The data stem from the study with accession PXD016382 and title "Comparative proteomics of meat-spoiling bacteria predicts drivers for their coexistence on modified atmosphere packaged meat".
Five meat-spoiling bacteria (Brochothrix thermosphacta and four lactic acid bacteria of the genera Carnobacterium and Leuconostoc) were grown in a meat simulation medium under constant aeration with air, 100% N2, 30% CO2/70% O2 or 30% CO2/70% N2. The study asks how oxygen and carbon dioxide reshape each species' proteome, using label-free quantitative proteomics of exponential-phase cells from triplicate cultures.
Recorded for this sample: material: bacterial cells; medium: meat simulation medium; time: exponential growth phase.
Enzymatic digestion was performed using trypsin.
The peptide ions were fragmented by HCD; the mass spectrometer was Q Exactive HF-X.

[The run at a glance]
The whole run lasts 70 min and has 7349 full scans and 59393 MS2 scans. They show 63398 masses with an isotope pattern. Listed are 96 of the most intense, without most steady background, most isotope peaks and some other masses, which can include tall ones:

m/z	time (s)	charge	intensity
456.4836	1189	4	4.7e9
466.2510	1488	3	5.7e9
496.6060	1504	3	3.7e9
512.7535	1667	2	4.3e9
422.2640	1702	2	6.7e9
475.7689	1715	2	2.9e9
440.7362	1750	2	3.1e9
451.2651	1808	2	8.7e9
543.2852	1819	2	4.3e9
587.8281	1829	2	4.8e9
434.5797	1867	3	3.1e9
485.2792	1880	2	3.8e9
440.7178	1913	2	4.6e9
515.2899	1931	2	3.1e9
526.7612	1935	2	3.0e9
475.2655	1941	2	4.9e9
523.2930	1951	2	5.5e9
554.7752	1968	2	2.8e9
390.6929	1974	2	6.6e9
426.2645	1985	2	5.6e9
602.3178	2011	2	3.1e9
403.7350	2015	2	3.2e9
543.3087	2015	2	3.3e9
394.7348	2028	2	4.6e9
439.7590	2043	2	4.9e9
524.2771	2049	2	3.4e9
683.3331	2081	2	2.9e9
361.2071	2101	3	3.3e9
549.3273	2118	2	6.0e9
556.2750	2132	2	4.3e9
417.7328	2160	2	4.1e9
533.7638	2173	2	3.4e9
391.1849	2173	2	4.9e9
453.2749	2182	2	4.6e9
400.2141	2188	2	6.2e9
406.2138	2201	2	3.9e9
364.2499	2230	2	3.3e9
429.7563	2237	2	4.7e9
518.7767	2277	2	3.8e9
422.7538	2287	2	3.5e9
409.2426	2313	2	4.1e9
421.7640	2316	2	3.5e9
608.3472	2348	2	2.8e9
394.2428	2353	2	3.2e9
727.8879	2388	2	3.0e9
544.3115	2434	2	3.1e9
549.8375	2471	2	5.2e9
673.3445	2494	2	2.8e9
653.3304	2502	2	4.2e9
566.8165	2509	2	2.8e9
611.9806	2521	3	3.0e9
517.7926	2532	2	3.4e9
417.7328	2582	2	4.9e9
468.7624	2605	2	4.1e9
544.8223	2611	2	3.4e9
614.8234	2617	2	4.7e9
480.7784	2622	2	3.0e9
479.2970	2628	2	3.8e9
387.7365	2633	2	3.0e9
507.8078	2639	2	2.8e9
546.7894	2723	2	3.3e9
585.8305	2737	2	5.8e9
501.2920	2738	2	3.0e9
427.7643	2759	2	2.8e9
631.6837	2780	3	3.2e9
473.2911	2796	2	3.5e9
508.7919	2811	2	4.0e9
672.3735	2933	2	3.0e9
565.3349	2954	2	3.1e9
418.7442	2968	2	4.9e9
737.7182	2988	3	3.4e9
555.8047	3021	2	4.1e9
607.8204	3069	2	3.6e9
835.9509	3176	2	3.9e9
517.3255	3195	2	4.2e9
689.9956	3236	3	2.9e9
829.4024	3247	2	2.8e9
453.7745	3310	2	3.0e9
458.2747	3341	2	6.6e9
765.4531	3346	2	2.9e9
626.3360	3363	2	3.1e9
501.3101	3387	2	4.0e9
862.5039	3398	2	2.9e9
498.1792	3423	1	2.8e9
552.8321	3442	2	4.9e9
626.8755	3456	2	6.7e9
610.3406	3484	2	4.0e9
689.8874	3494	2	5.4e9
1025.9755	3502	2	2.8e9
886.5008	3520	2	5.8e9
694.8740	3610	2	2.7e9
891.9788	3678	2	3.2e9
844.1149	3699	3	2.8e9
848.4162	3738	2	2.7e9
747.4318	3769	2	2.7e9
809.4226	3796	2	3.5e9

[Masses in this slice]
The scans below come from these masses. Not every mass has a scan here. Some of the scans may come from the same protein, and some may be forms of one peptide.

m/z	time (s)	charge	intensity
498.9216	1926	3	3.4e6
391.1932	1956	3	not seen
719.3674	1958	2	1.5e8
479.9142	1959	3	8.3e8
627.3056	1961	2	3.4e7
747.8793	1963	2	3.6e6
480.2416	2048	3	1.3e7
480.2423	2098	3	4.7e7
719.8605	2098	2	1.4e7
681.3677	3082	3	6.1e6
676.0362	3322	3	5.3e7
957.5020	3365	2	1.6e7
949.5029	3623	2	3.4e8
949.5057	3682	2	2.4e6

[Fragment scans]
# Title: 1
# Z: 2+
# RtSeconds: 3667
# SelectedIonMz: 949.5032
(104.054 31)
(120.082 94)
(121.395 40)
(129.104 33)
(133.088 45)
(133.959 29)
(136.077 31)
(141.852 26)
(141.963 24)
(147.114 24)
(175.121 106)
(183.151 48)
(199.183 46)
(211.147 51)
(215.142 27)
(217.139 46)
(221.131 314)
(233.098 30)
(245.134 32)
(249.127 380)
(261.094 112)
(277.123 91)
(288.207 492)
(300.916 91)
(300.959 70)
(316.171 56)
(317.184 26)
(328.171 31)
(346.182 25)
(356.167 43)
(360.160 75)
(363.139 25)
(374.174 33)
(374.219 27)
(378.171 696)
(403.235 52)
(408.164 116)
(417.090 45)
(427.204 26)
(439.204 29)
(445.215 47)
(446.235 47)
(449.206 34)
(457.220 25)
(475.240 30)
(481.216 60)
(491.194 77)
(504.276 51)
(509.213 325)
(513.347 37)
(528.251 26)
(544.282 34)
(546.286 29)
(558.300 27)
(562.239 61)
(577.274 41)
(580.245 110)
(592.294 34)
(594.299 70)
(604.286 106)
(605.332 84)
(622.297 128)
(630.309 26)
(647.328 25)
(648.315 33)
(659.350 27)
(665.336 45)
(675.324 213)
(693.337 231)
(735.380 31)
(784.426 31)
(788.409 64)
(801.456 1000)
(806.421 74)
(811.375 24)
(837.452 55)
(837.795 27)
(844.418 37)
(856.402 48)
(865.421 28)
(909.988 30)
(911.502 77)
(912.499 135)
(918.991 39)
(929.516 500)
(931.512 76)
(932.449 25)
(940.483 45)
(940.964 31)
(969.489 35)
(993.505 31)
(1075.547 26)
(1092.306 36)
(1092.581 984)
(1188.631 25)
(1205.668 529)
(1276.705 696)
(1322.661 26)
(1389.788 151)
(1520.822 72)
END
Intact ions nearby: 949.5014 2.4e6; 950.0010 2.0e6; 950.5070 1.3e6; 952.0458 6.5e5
Plausible peptides: {"TFEMIALYQPVTTDLR": "99%"}
From: Phosphate-specific transport system accessory protein PhoU (phoU, A0A9Q3SYP5)
Matched peaks:
- y1, 175.121
- y2, 288.207
- y3, 403.235
- y5, 605.332
- y7, 801.456
- y8, 929.516
- y9, 1092.581
- y10, 1205.668
- y11, 1276.705
- y12, 1389.788
- y13, 1520.822
- b2, 249.127
- b3, 378.171
- b4, 509.213
- b5, 622.297
- b6, 693.337
- b7, 806.421
- b8, 969.489
- y7-NH3, 784.426
- y8-H2O, 911.502
- y9-NH3, 1075.547
- y10-NH3, 1188.631
- b3-H2O, 360.160
- b5-H2O, 604.286
- b6-H2O, 675.324
- b7-H2O, 788.409
- a2, 221.131
- a4, 481.216
- a5, 594.299
- a6, 665.336
- int. MI-CO, 217.139
- int. EM-CO, 233.098
- int. MI, 245.134
- int. EM, 261.094
- int. FE, 277.123
- int. MIA, 316.171
- int. FEM, 408.164
- int. EMIA, 445.215
- immonium M, 104.054
- immonium F, 120.082
- immonium Y, 136.077

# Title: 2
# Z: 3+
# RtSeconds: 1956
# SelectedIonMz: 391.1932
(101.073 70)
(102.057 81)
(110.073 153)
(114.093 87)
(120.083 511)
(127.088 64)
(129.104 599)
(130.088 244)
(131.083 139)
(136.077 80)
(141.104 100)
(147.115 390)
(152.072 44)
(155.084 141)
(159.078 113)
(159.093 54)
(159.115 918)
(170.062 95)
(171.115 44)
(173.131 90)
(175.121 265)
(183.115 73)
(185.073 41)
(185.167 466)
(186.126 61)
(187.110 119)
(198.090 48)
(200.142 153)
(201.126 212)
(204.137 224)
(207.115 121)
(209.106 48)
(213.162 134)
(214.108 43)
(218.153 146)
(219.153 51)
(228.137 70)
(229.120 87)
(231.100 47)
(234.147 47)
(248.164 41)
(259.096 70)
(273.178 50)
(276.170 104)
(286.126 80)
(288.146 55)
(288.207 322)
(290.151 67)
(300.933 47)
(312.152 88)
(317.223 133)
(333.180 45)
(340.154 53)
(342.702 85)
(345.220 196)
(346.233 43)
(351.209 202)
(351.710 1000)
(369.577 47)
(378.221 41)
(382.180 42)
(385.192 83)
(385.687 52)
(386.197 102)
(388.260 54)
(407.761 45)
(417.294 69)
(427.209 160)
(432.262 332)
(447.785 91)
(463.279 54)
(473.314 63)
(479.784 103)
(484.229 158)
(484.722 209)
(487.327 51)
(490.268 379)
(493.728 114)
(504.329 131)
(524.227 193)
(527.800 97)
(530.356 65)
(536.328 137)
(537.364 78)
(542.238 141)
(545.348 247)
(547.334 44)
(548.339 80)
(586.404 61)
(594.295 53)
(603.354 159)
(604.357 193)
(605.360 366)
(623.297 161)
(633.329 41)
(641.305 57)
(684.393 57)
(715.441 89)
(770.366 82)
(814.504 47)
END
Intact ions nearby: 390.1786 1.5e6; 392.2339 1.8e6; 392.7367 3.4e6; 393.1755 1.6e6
Plausible peptides: unidentified

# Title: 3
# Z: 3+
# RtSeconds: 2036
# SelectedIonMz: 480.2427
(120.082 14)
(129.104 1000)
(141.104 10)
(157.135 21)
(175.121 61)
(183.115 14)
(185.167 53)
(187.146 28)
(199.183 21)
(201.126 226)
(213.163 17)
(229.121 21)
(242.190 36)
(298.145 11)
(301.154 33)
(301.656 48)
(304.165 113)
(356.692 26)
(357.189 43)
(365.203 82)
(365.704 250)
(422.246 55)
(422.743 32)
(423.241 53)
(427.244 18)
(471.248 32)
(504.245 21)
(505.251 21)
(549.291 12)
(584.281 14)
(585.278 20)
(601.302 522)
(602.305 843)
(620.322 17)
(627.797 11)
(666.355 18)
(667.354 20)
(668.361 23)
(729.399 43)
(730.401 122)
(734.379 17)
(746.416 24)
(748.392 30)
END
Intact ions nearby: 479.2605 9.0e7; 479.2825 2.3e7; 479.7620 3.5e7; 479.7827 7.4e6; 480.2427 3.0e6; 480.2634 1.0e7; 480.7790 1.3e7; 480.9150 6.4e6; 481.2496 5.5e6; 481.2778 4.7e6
Plausible peptides: unknown

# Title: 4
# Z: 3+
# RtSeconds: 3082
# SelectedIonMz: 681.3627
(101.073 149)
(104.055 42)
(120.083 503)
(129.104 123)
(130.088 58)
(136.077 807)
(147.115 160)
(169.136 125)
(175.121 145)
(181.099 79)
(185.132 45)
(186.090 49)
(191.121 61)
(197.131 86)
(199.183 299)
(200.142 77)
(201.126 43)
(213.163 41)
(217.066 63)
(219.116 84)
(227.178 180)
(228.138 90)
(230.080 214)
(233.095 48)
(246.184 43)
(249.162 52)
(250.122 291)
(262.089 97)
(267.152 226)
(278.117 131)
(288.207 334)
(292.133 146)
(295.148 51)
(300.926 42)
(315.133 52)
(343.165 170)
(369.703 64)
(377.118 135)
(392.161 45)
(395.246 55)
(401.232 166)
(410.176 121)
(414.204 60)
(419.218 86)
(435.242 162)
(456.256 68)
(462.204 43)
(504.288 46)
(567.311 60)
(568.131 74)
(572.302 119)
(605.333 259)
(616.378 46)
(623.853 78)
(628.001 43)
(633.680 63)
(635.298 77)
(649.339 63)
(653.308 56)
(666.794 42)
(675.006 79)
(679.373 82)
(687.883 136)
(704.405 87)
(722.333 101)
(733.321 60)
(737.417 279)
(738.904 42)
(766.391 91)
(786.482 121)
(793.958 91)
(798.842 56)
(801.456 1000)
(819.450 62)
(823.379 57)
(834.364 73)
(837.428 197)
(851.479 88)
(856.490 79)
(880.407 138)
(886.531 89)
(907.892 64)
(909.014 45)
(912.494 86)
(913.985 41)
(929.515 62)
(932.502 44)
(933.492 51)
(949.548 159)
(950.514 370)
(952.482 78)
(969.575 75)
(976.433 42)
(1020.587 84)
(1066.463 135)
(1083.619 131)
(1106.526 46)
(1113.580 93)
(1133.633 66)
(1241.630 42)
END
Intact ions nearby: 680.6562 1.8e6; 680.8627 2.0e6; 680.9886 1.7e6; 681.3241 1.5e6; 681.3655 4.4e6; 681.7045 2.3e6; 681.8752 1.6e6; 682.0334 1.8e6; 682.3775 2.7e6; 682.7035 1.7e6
Relative to scan 1, the neutral mass is about 144.07 Da heavier. Recurring here: scan 1's y1, y2, y5, y7 and y8. Shifted by that mass: scan 1's b6 to 837.428 (b7 here), b7 to 950.514 (b8 here), b8 to 1113.580 (b9 here).
Plausible peptides: {"KTFEM(ox)IALYQPVTTDLR": "90%"}
From: Phosphate-specific transport system accessory protein PhoU (phoU, A0A9Q3SYP5)
Matched peaks:
- y1, 175.121
- y2, 288.207
- y4, 504.288
- y5, 605.333
- y6, 704.405
- y7, 801.456
- y7^2, 401.232
- y8, 929.515
- b5, 653.308
- b6, 766.391
- b7, 837.428
- b7^2, 419.218
- b8, 950.514
- b9, 1113.580
- b10, 1241.630
- y8-NH3, 912.494
- y8-H2O^2, 456.256
- b5-H2O, 635.298
- b8-H2O, 932.502
- b8-NH3, 933.492
- immonium Q, 101.073
- immonium M, 104.055
- immonium F, 120.083
- immonium Y, 136.077
Probably mixed in: DNLAYGIDGVVVK [z=2] - y1 147.115, b2 230.080, y2 246.184, b3 343.165, b4 414.204, y6 616.378, y8 786.482, y9 949.548, y10 1020.587

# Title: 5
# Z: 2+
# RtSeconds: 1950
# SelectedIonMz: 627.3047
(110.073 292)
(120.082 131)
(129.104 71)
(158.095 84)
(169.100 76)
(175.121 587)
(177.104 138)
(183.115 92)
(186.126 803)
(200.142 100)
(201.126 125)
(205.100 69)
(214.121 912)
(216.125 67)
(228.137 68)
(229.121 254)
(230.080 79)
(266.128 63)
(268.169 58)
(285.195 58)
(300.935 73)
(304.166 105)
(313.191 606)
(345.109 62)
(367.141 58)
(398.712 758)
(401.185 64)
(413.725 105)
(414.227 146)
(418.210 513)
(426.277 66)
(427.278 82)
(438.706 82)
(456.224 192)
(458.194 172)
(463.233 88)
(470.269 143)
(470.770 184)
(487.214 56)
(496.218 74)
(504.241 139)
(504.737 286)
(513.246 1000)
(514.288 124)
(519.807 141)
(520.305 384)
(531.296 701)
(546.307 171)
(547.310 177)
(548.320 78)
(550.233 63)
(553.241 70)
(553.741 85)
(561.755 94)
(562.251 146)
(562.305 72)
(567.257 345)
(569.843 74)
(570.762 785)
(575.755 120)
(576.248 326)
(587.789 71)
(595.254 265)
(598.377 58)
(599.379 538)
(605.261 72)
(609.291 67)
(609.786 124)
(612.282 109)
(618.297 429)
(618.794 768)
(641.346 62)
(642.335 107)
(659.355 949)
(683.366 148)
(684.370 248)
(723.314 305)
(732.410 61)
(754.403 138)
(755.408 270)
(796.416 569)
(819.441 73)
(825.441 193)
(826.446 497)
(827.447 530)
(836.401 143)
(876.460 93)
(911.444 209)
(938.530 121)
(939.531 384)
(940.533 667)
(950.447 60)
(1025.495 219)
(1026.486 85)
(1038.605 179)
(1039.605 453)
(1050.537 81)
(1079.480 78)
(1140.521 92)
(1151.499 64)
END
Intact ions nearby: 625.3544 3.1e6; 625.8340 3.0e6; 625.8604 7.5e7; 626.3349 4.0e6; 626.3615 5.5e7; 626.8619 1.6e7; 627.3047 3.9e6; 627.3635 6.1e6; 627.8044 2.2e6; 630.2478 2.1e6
Plausible peptides: {"LDNDHQINER": "99%"}
From: Phosphate-specific transport system accessory protein PhoU (phoU, A0A9Q3SYP5)
Matched peaks:
- y1, 175.121
- y2, 304.166
- y3, 418.210
- y4, 531.296
- y5, 659.355
- y6, 796.416
- y6^2, 398.712
- y7, 911.444
- y7^2, 456.224
- y8, 1025.495
- y8^2, 513.246
- y9, 1140.521
- y9^2, 570.762
- b2, 229.121
- b4, 458.194
- b5, 595.254
- b6, 723.314
- b7, 836.401
- b8, 950.447
- b9, 1079.480
- y1-NH3, 158.095
- y3-NH3, 401.185
- y5-H2O, 641.346
- y5-NH3, 642.335
- y8-H2O^2, 504.241
- y8-NH3^2, 504.737
- y9-H2O^2, 561.755
- y9-NH3^2, 562.251
- a2, 201.126
- a5, 567.257
- p-H2O^2, 618.297
- p-NH3^2, 618.794
- int. IN-CO, 200.142
- int. IN, 228.137
- int. DN, 230.080
- int. HQ, 266.128
- int. DND, 345.109
- int. NDH, 367.141
- immonium H, 110.073

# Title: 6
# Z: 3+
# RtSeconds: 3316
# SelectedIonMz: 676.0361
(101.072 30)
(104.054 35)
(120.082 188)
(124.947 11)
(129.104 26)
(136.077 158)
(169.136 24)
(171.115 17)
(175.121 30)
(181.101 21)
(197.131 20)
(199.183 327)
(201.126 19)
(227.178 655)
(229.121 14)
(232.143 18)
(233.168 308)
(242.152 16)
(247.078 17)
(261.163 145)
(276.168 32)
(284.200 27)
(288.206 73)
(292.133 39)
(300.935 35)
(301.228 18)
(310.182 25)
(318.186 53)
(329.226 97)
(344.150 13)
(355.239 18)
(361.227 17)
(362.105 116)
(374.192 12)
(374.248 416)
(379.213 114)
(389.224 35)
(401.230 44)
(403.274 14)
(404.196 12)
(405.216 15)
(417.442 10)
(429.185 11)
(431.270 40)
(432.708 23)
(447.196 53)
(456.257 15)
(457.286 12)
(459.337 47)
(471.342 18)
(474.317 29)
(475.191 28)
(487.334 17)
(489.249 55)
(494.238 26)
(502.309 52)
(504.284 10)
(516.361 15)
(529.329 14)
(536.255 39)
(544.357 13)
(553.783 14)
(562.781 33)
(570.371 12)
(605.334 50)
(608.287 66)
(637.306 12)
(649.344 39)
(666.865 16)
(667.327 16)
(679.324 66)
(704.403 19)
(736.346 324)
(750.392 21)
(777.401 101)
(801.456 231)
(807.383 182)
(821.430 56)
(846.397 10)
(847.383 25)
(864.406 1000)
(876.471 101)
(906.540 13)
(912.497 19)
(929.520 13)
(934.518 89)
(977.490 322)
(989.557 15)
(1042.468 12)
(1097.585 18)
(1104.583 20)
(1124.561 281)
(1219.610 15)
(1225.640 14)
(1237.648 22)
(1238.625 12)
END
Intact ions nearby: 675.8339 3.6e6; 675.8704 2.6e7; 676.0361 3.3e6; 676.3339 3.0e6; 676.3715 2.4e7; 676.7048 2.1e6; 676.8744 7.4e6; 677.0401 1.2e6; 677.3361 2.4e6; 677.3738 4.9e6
Relative to scan 4, this peptide measures about 15.98 Da lighter. Recurring here: that scan's y1, y2, y4, y5, y6, y7, y7^2 and y8. Moved by the same mass: scan 4's b7 to 821.430, b8 to 934.518, b9 to 1097.585, b10 to 1225.640.
Plausible peptides: {"KTFEMIALYQPVTTDLR": "99%"}
From: Phosphate-specific transport system accessory protein PhoU (phoU, A0A9Q3SYP5)
Matched peaks:
- y1, 175.121
- y2, 288.206
- y4, 504.284
- y5, 605.334
- y6, 704.403
- y7, 801.456
- y7^2, 401.230
- y8, 929.520
- b5, 637.306
- b6, 750.392
- b7, 821.430
- b8, 934.518
- b9, 1097.585
- b10, 1225.640
- y8-NH3, 912.497
- y8-H2O^2, 456.257
- immonium Q, 101.072
- immonium M, 104.054
- immonium F, 120.082
- immonium Y, 136.077
Probably mixed in: ILFIGAGANDFGR [z=2] - b2 227.178, y2 232.143, b3 374.248, y3 379.213, b4 487.334, y4 494.238, b5 544.357, y5 608.287, y6 679.324, y7 736.346, y8 807.383, y9 864.406, y10 977.490, y11 1124.561, y12 1237.648

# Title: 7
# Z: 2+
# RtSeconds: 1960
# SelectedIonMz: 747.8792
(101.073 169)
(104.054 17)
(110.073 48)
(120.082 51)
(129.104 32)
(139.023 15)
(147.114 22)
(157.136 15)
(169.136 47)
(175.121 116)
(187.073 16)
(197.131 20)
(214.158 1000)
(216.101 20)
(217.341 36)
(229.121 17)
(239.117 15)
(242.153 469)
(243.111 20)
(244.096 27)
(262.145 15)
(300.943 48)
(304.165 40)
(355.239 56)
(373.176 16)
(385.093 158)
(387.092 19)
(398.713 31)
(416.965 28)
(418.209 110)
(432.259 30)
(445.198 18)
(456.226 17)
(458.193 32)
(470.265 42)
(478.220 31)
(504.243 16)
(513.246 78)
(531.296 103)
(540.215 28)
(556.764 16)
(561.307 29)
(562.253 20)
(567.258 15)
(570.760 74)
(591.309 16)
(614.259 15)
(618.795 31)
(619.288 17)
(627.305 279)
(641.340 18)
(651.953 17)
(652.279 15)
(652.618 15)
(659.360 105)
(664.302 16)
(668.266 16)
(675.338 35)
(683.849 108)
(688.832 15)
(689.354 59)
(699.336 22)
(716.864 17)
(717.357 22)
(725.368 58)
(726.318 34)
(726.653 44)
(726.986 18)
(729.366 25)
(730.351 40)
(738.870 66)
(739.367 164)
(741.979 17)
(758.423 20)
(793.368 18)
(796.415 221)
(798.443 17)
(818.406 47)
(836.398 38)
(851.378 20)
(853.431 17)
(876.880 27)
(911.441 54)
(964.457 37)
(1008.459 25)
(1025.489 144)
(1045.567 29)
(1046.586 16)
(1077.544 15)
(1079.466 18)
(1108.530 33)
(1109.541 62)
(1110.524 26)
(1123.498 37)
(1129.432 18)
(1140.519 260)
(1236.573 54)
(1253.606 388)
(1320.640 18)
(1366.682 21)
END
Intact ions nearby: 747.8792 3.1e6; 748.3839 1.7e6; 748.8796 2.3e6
Compared with scan 5, the neutral mass is about 241.15 Da heavier. The two peak together, so the shorter may have broken off the longer in the ion source. Shared peaks include scan 5's y6, y6^2, y7, y7^2, y8, y8^2, y9 and y9^2. Moved by the same mass: that scan's b2 to 470.265 (b4 here), b4 to 699.336 (b6 here), b5 to 836.398 (b7 here), b6 to 964.457 (b8 here), b7 to 1077.544 (b9 here).
Plausible peptides: {"(cam)-AILDNDHQINER": "80%"}
From: Phosphate-specific transport system accessory protein PhoU (phoU, A0A9Q3SYP5), if the peptide is right
Matched peaks:
- y1, 175.121
- y2, 304.165
- y3, 418.209
- y4, 531.296
- y5, 659.360
- y6, 796.415
- y6^2, 398.713
- y7, 911.441
- y7^2, 456.226
- y8, 1025.489
- y8^2, 513.246
- y9, 1140.519
- y9^2, 570.760
- y10, 1253.606
- y10^2, 627.305
- y11, 1366.682
- y11^2, 683.849
- b2, 242.153
- b3, 355.239
- b4, 470.265
- b6, 699.336
- b7, 836.398
- b8, 964.457
- b9, 1077.544
- b11, 1320.640
- y5-H2O, 641.340
- y8-NH3, 1008.459
- y8-H2O^2, 504.243
- y9-NH3, 1123.498
- y9-NH3^2, 562.253
- y10-NH3, 1236.573
- y10-NH3^2, 618.795
- y11-NH3^2, 675.338
- a1, 101.073
- a2, 214.158
- p-H2O^2, 738.870
- p-NH3^2, 739.367
- int. NE-CO, 216.101
- int. LD, 229.121
- int. NE, 244.096
- int. LDND, 458.193
- immonium H, 110.073

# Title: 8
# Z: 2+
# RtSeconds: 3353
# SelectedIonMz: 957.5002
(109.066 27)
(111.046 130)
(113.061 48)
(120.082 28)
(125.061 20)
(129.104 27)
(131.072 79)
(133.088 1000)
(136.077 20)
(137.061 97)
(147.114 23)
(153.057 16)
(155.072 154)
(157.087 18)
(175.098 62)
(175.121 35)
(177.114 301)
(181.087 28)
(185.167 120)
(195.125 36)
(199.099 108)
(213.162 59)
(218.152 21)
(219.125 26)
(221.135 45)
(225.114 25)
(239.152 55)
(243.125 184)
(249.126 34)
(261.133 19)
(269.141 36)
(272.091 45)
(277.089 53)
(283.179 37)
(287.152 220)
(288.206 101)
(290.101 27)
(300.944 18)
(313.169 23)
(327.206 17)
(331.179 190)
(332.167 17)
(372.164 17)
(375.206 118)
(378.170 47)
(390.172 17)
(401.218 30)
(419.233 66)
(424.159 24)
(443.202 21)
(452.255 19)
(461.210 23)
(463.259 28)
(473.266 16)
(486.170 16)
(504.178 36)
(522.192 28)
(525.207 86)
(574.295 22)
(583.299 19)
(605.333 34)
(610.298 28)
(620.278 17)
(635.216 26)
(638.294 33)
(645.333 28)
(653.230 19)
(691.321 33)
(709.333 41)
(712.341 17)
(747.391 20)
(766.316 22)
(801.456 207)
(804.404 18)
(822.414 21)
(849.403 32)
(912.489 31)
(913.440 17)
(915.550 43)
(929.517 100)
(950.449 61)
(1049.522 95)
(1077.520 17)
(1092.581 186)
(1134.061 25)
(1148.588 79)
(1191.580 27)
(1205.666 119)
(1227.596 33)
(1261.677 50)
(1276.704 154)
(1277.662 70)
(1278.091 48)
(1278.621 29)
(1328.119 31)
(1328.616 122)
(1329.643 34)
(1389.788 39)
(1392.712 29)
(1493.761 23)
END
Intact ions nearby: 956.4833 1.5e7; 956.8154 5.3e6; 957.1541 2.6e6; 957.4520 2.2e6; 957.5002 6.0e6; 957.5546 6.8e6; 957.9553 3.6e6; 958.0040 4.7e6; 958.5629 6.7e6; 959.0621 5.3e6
Against scan 1, this peptide measures about 15.99 Da heavier. Recurring here: scan 1's y2, y5, y7, y8, y9, y10, y11 and y12. Shifted by that mass: scan 1's b4 to 525.207, b5 to 638.294, b6 to 709.333, b7 to 822.414.
Plausible peptides: {"TFEM(ox)IALYQPVTTDLR": "99%"}
From: Phosphate-specific transport system accessory protein PhoU (phoU, A0A9Q3SYP5)
Matched peaks:
- y1, 175.121
- y2, 288.206
- y5, 605.333
- y7, 801.456
- y8, 929.517
- y9, 1092.581
- y10, 1205.666
- y11, 1276.704
- y12, 1389.788
- b2, 249.126
- b3, 378.170
- b4, 525.207
- b5, 638.294
- b6, 709.333
- b7, 822.414
- y8-NH3, 912.489
- b4-CH4SO, 461.210
- b5-CH4SO, 574.295
- b5-H2O, 620.278
- b6-CH4SO, 645.333
- b6-H2O, 691.321
- b7-H2O, 804.404
- b12-H2O, 1392.712
- b13-H2O, 1493.761
- a5, 610.298
- int. M(ox)IA, 332.167
- int. EM(ox)I-H2O, 372.164
- int. EM(ox)I, 390.172
- int. FEM(ox), 424.159
- immonium F, 120.082
- immonium Y, 136.077
Probably mixed in: DSSMTMLVVTHEMSFAK [z=2] - y1 147.114, y2 218.152, b3 290.101, y4 452.255, b5 522.192, y5 583.299, b6 653.230, y6 712.341, b7 766.316, y7 849.403, y8 950.449, y9 1049.522, y10 1148.588, y11 1261.677

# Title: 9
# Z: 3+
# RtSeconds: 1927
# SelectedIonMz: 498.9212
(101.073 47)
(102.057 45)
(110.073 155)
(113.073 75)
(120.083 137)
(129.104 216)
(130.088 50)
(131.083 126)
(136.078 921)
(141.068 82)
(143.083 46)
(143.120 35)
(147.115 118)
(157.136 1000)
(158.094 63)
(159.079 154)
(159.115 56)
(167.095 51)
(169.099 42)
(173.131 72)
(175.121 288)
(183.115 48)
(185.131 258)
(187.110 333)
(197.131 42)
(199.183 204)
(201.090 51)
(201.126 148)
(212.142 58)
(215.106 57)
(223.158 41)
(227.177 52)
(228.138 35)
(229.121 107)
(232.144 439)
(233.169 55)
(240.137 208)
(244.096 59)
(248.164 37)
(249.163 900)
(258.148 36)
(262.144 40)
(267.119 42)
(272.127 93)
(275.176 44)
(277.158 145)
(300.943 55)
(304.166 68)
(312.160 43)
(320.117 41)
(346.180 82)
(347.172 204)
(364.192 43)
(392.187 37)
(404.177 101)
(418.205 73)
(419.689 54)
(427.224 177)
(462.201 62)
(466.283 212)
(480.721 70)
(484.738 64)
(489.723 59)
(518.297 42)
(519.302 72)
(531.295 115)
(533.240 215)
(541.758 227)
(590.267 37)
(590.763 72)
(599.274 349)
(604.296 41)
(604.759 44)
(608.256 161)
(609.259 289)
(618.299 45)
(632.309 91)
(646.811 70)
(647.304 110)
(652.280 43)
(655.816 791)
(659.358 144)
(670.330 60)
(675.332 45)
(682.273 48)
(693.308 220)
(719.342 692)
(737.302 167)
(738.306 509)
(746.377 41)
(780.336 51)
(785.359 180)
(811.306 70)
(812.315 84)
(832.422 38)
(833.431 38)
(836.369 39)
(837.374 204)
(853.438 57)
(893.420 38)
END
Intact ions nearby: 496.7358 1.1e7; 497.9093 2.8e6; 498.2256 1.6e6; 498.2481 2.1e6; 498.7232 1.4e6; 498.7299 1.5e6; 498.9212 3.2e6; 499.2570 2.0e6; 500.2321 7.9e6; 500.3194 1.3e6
Against scan 5, the neutral mass is about 241.15 Da heavier. Recurring here: that scan's y1, y2, y4 and y5.
Plausible peptides: {"AILDNDH(cam)QINER": "90%"}
From: Phosphate-specific transport system accessory protein PhoU (phoU, A0A9Q3SYP5)
Matched peaks:
- y1, 175.121
- y2, 304.166
- y4, 531.295
- y5, 659.358
- y6, 853.438
- y6^2, 427.224
- y7^2, 484.738
- y8^2, 541.758
- y9^2, 599.274
- y10^2, 655.816
- b2, 185.131
- y1-NH3, 158.094
- y9-H2O^2, 590.267
- y9-NH3^2, 590.763
- y10-H2O^2, 646.811
- y10-NH3^2, 647.304
- a2, 157.136
- immonium Q, 101.073
- immonium E, 102.057
- immonium H, 110.073

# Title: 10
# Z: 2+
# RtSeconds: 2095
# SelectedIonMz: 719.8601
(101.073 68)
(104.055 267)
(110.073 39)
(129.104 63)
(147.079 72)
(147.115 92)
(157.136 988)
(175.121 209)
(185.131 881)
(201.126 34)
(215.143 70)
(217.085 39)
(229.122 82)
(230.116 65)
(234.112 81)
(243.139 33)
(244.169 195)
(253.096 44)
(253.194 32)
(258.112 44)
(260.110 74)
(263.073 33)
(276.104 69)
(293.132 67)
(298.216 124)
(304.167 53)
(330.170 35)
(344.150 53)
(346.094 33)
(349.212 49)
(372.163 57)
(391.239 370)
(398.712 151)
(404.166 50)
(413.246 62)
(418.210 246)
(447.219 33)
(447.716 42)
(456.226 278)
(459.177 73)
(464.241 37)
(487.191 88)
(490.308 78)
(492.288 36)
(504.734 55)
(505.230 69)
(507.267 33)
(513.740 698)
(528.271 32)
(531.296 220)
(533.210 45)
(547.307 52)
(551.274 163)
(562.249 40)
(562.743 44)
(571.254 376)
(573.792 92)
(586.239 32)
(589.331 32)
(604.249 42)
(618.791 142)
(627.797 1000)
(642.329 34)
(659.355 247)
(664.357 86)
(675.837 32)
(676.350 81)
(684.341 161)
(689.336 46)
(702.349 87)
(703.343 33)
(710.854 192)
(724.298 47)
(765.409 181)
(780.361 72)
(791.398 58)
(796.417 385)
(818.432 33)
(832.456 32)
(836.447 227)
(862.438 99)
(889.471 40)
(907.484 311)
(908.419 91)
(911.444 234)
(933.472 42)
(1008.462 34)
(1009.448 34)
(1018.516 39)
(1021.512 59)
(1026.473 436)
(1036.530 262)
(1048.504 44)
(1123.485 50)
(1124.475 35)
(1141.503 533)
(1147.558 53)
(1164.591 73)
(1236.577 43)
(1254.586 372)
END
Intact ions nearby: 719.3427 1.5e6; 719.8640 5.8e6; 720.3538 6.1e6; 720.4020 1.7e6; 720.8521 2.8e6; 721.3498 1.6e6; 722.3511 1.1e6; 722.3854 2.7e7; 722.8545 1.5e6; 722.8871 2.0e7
Compared with scan 9, the neutral mass is about 56.04 Da lighter. Shared peaks include that scan's b2, y1, y2, y4 and y5. Moved by the same mass, divided by the ion's charge: that scan's y8^2 to 513.740, y9^2 to 571.254, y10^2 to 627.797.
Plausible peptides: {"AILDN(deam)DHQINER": "99%"}
From: Phosphate-specific transport system accessory protein PhoU (phoU, A0A9Q3SYP5)
Matched peaks:
- y1, 175.121
- y2, 304.167
- y3, 418.210
- y4, 531.296
- y5, 659.355
- y6, 796.417
- y6^2, 398.712
- y7, 911.444
- y7^2, 456.226
- y8, 1026.473
- y8^2, 513.740
- y9, 1141.503
- y9^2, 571.254
- y10, 1254.586
- y10^2, 627.797
- y11^2, 684.341
- b2, 185.131
- b3, 298.216
- b4, 413.246
- b5, 528.271
- b7, 780.361
- b8, 908.419
- b9, 1021.512
- y5-NH3, 642.329
- y7-H2O^2, 447.219
- y7-NH3^2, 447.716
- y8-H2O, 1008.462
- y8-NH3, 1009.448
- y8-H2O^2, 504.734
- y8-NH3^2, 505.230
- y9-H2O, 1123.485
- y9-NH3, 1124.475
- y9-H2O^2, 562.249
- y9-NH3^2, 562.743
- y10-H2O, 1236.577
- y10-H2O^2, 618.791
- a2, 157.136
- p-H2O^2, 710.854
- int. LD-CO, 201.126
- int. LD, 229.122
- int. DH, 253.096
- int. LDN(deam), 344.150
- int. DN(deam)D, 346.094
- int. LDN(deam)D, 459.177
- immonium Q, 101.073
- immonium H, 110.073

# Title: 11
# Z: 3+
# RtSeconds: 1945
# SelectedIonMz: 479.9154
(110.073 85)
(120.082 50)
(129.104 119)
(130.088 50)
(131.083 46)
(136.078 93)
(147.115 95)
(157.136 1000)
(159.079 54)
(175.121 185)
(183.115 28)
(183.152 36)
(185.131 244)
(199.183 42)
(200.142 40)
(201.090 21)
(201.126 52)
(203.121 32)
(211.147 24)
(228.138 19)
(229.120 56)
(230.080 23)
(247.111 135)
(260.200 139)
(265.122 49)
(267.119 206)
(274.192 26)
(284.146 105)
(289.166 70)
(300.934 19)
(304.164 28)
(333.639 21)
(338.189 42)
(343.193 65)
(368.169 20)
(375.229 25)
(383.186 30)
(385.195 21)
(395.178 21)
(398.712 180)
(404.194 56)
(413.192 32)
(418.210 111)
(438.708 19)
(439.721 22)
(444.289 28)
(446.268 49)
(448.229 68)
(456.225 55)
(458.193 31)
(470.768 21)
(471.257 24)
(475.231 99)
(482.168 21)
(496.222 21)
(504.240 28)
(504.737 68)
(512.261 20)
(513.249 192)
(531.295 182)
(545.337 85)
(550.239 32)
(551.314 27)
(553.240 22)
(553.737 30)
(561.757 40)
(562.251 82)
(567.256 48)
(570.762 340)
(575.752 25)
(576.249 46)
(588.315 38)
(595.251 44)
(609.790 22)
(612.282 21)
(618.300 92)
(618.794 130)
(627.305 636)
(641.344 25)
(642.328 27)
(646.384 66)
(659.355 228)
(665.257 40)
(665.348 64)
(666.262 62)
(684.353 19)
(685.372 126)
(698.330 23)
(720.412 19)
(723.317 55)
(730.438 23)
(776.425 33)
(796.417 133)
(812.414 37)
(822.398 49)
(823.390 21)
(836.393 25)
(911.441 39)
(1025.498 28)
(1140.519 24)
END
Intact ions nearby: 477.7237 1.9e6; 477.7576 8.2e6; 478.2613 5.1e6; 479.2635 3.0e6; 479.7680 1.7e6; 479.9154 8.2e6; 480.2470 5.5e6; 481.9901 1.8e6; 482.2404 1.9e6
Compared with scan 10, this peptide measures about 0.98 Da lighter. The peaks in common include that scan's y2, y3, y4, y5, y6, y6^2, y7 and y7^2. Moved by the same mass, divided by the ion's charge: scan 10's y8 to 1025.498, y8^2 to 513.249, y9 to 1140.519, y9^2 to 570.762, y10^2 to 627.305.
Plausible peptides: {"AILDNDHQINER": "99%"}
From: Phosphate-specific transport system accessory protein PhoU (phoU, A0A9Q3SYP5)
Matched peaks:
- y1, 175.121
- y2, 304.164
- y3, 418.210
- y4, 531.295
- y5, 659.355
- y6, 796.417
- y6^2, 398.712
- y7, 911.441
- y7^2, 456.225
- y8, 1025.498
- y8^2, 513.249
- y9, 1140.519
- y9^2, 570.762
- y10^2, 627.305
- b2, 185.131
- y5-H2O, 641.344
- y5-NH3, 642.328
- y8-H2O^2, 504.240
- y8-NH3^2, 504.737
- y9-H2O^2, 561.757
- y9-NH3^2, 562.251
- y10-H2O^2, 618.300
- y10-NH3^2, 618.794
- a2, 157.136
- int. IN-CO, 200.142
- int. LD-CO, 201.126
- int. IN, 228.138
- int. LD, 229.120
- int. DN, 230.080
- int. LDND, 458.193
- int. DNDH, 482.168
- immonium H, 110.073

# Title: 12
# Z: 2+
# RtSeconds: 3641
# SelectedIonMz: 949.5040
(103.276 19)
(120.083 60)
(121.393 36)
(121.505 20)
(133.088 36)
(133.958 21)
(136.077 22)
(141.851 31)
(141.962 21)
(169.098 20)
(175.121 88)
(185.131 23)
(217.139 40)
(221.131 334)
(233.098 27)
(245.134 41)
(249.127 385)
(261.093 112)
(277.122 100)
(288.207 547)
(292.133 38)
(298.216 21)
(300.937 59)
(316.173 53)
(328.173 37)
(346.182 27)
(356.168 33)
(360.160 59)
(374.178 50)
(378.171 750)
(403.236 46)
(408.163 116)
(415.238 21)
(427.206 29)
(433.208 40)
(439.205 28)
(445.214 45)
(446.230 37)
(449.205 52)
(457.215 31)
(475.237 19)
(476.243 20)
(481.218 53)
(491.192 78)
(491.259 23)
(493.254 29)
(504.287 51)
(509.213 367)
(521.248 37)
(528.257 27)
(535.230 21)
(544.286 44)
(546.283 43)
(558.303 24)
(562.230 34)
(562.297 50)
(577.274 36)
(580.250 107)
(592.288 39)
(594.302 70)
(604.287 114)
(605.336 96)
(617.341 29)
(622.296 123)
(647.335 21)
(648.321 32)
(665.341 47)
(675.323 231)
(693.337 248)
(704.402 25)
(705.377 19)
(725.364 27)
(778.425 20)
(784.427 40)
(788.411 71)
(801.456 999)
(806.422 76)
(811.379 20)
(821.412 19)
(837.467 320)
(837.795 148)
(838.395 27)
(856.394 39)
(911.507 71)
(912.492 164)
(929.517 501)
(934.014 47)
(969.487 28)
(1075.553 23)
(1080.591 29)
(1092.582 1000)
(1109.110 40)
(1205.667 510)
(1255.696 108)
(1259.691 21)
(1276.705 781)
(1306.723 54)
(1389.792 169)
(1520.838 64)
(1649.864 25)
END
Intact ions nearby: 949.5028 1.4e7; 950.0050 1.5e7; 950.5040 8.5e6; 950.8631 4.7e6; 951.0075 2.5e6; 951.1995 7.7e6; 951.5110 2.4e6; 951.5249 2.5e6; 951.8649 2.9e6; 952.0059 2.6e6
Same precursor as scan 1 and at about the same time. Recurring here: scan 1's y5, y7, y8, y9, y10, y11, y12 and y13.
Plausible peptides: {"TFEMIALYQPVTTDLR": "99%"}
From: Phosphate-specific transport system accessory protein PhoU (phoU, A0A9Q3SYP5)
Matched peaks:
- y1, 175.121
- y2, 288.207
- y3, 403.236
- y4, 504.287
- y5, 605.336
- y6, 704.402
- y7, 801.456
- y8, 929.517
- y9, 1092.582
- y10, 1205.667
- y11, 1276.705
- y12, 1389.792
- y13, 1520.838
- y14, 1649.864
- b2, 249.127
- b3, 378.171
- b4, 509.213
- b5, 622.296
- b6, 693.337
- b7, 806.422
- b8, 969.487
- y7-NH3, 784.427
- y8-H2O, 911.507
- y8-NH3, 912.492
- y9-NH3, 1075.553
- b3-H2O, 360.160
- b5-H2O, 604.287
- b6-H2O, 675.323
- b7-H2O, 788.411
- a2, 221.131
- a4, 481.218
- a5, 594.302
- a6, 665.341
- a7, 778.425
- int. IA, 185.131
- int. MI-CO, 217.139
- int. EM-CO, 233.098
- int. MI, 245.134
- int. EM, 261.093
- int. FE, 277.122
- int. YQ, 292.133
- int. IAL, 298.216
- int. MIA, 316.173
- int. EMI-H2O, 356.168
- int. EMI, 374.178
- int. FEM, 408.163
- int. EMIA, 445.214
- int. FEMI, 521.248
- immonium F, 120.083
- immonium Y, 136.077

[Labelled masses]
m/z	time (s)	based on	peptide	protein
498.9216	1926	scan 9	AILDNDH(cam)QINER	phoU
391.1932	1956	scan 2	unknown	-
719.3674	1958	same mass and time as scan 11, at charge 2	AILDNDHQINER	phoU
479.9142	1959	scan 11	AILDNDHQINER	phoU
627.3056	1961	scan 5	LDNDHQINER	phoU
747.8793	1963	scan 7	(cam)-AILDNDHQINER (uncertain)	phoU, if the peptide is right
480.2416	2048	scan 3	unknown	-
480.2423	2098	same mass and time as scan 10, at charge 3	AILDN(deam)DHQINER	phoU
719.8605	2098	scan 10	AILDN(deam)DHQINER	phoU
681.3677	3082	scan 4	KTFEM(ox)IALYQPVTTDLR	phoU
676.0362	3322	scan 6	KTFEMIALYQPVTTDLR	phoU
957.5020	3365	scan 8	TFEM(ox)IALYQPVTTDLR	phoU
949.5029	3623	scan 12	TFEMIALYQPVTTDLR	phoU
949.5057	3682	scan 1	TFEMIALYQPVTTDLR	phoU

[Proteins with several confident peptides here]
- Scans 1, 4, 5, 6, 8, 9, 10, 11 and 12: 4 peptides of Phosphate-specific transport system accessory protein PhoU (phoU, A0A9Q3SYP5). These scans cover residues 44-55 and 62-78 of its 224 residues. Scan 7 may belong here too.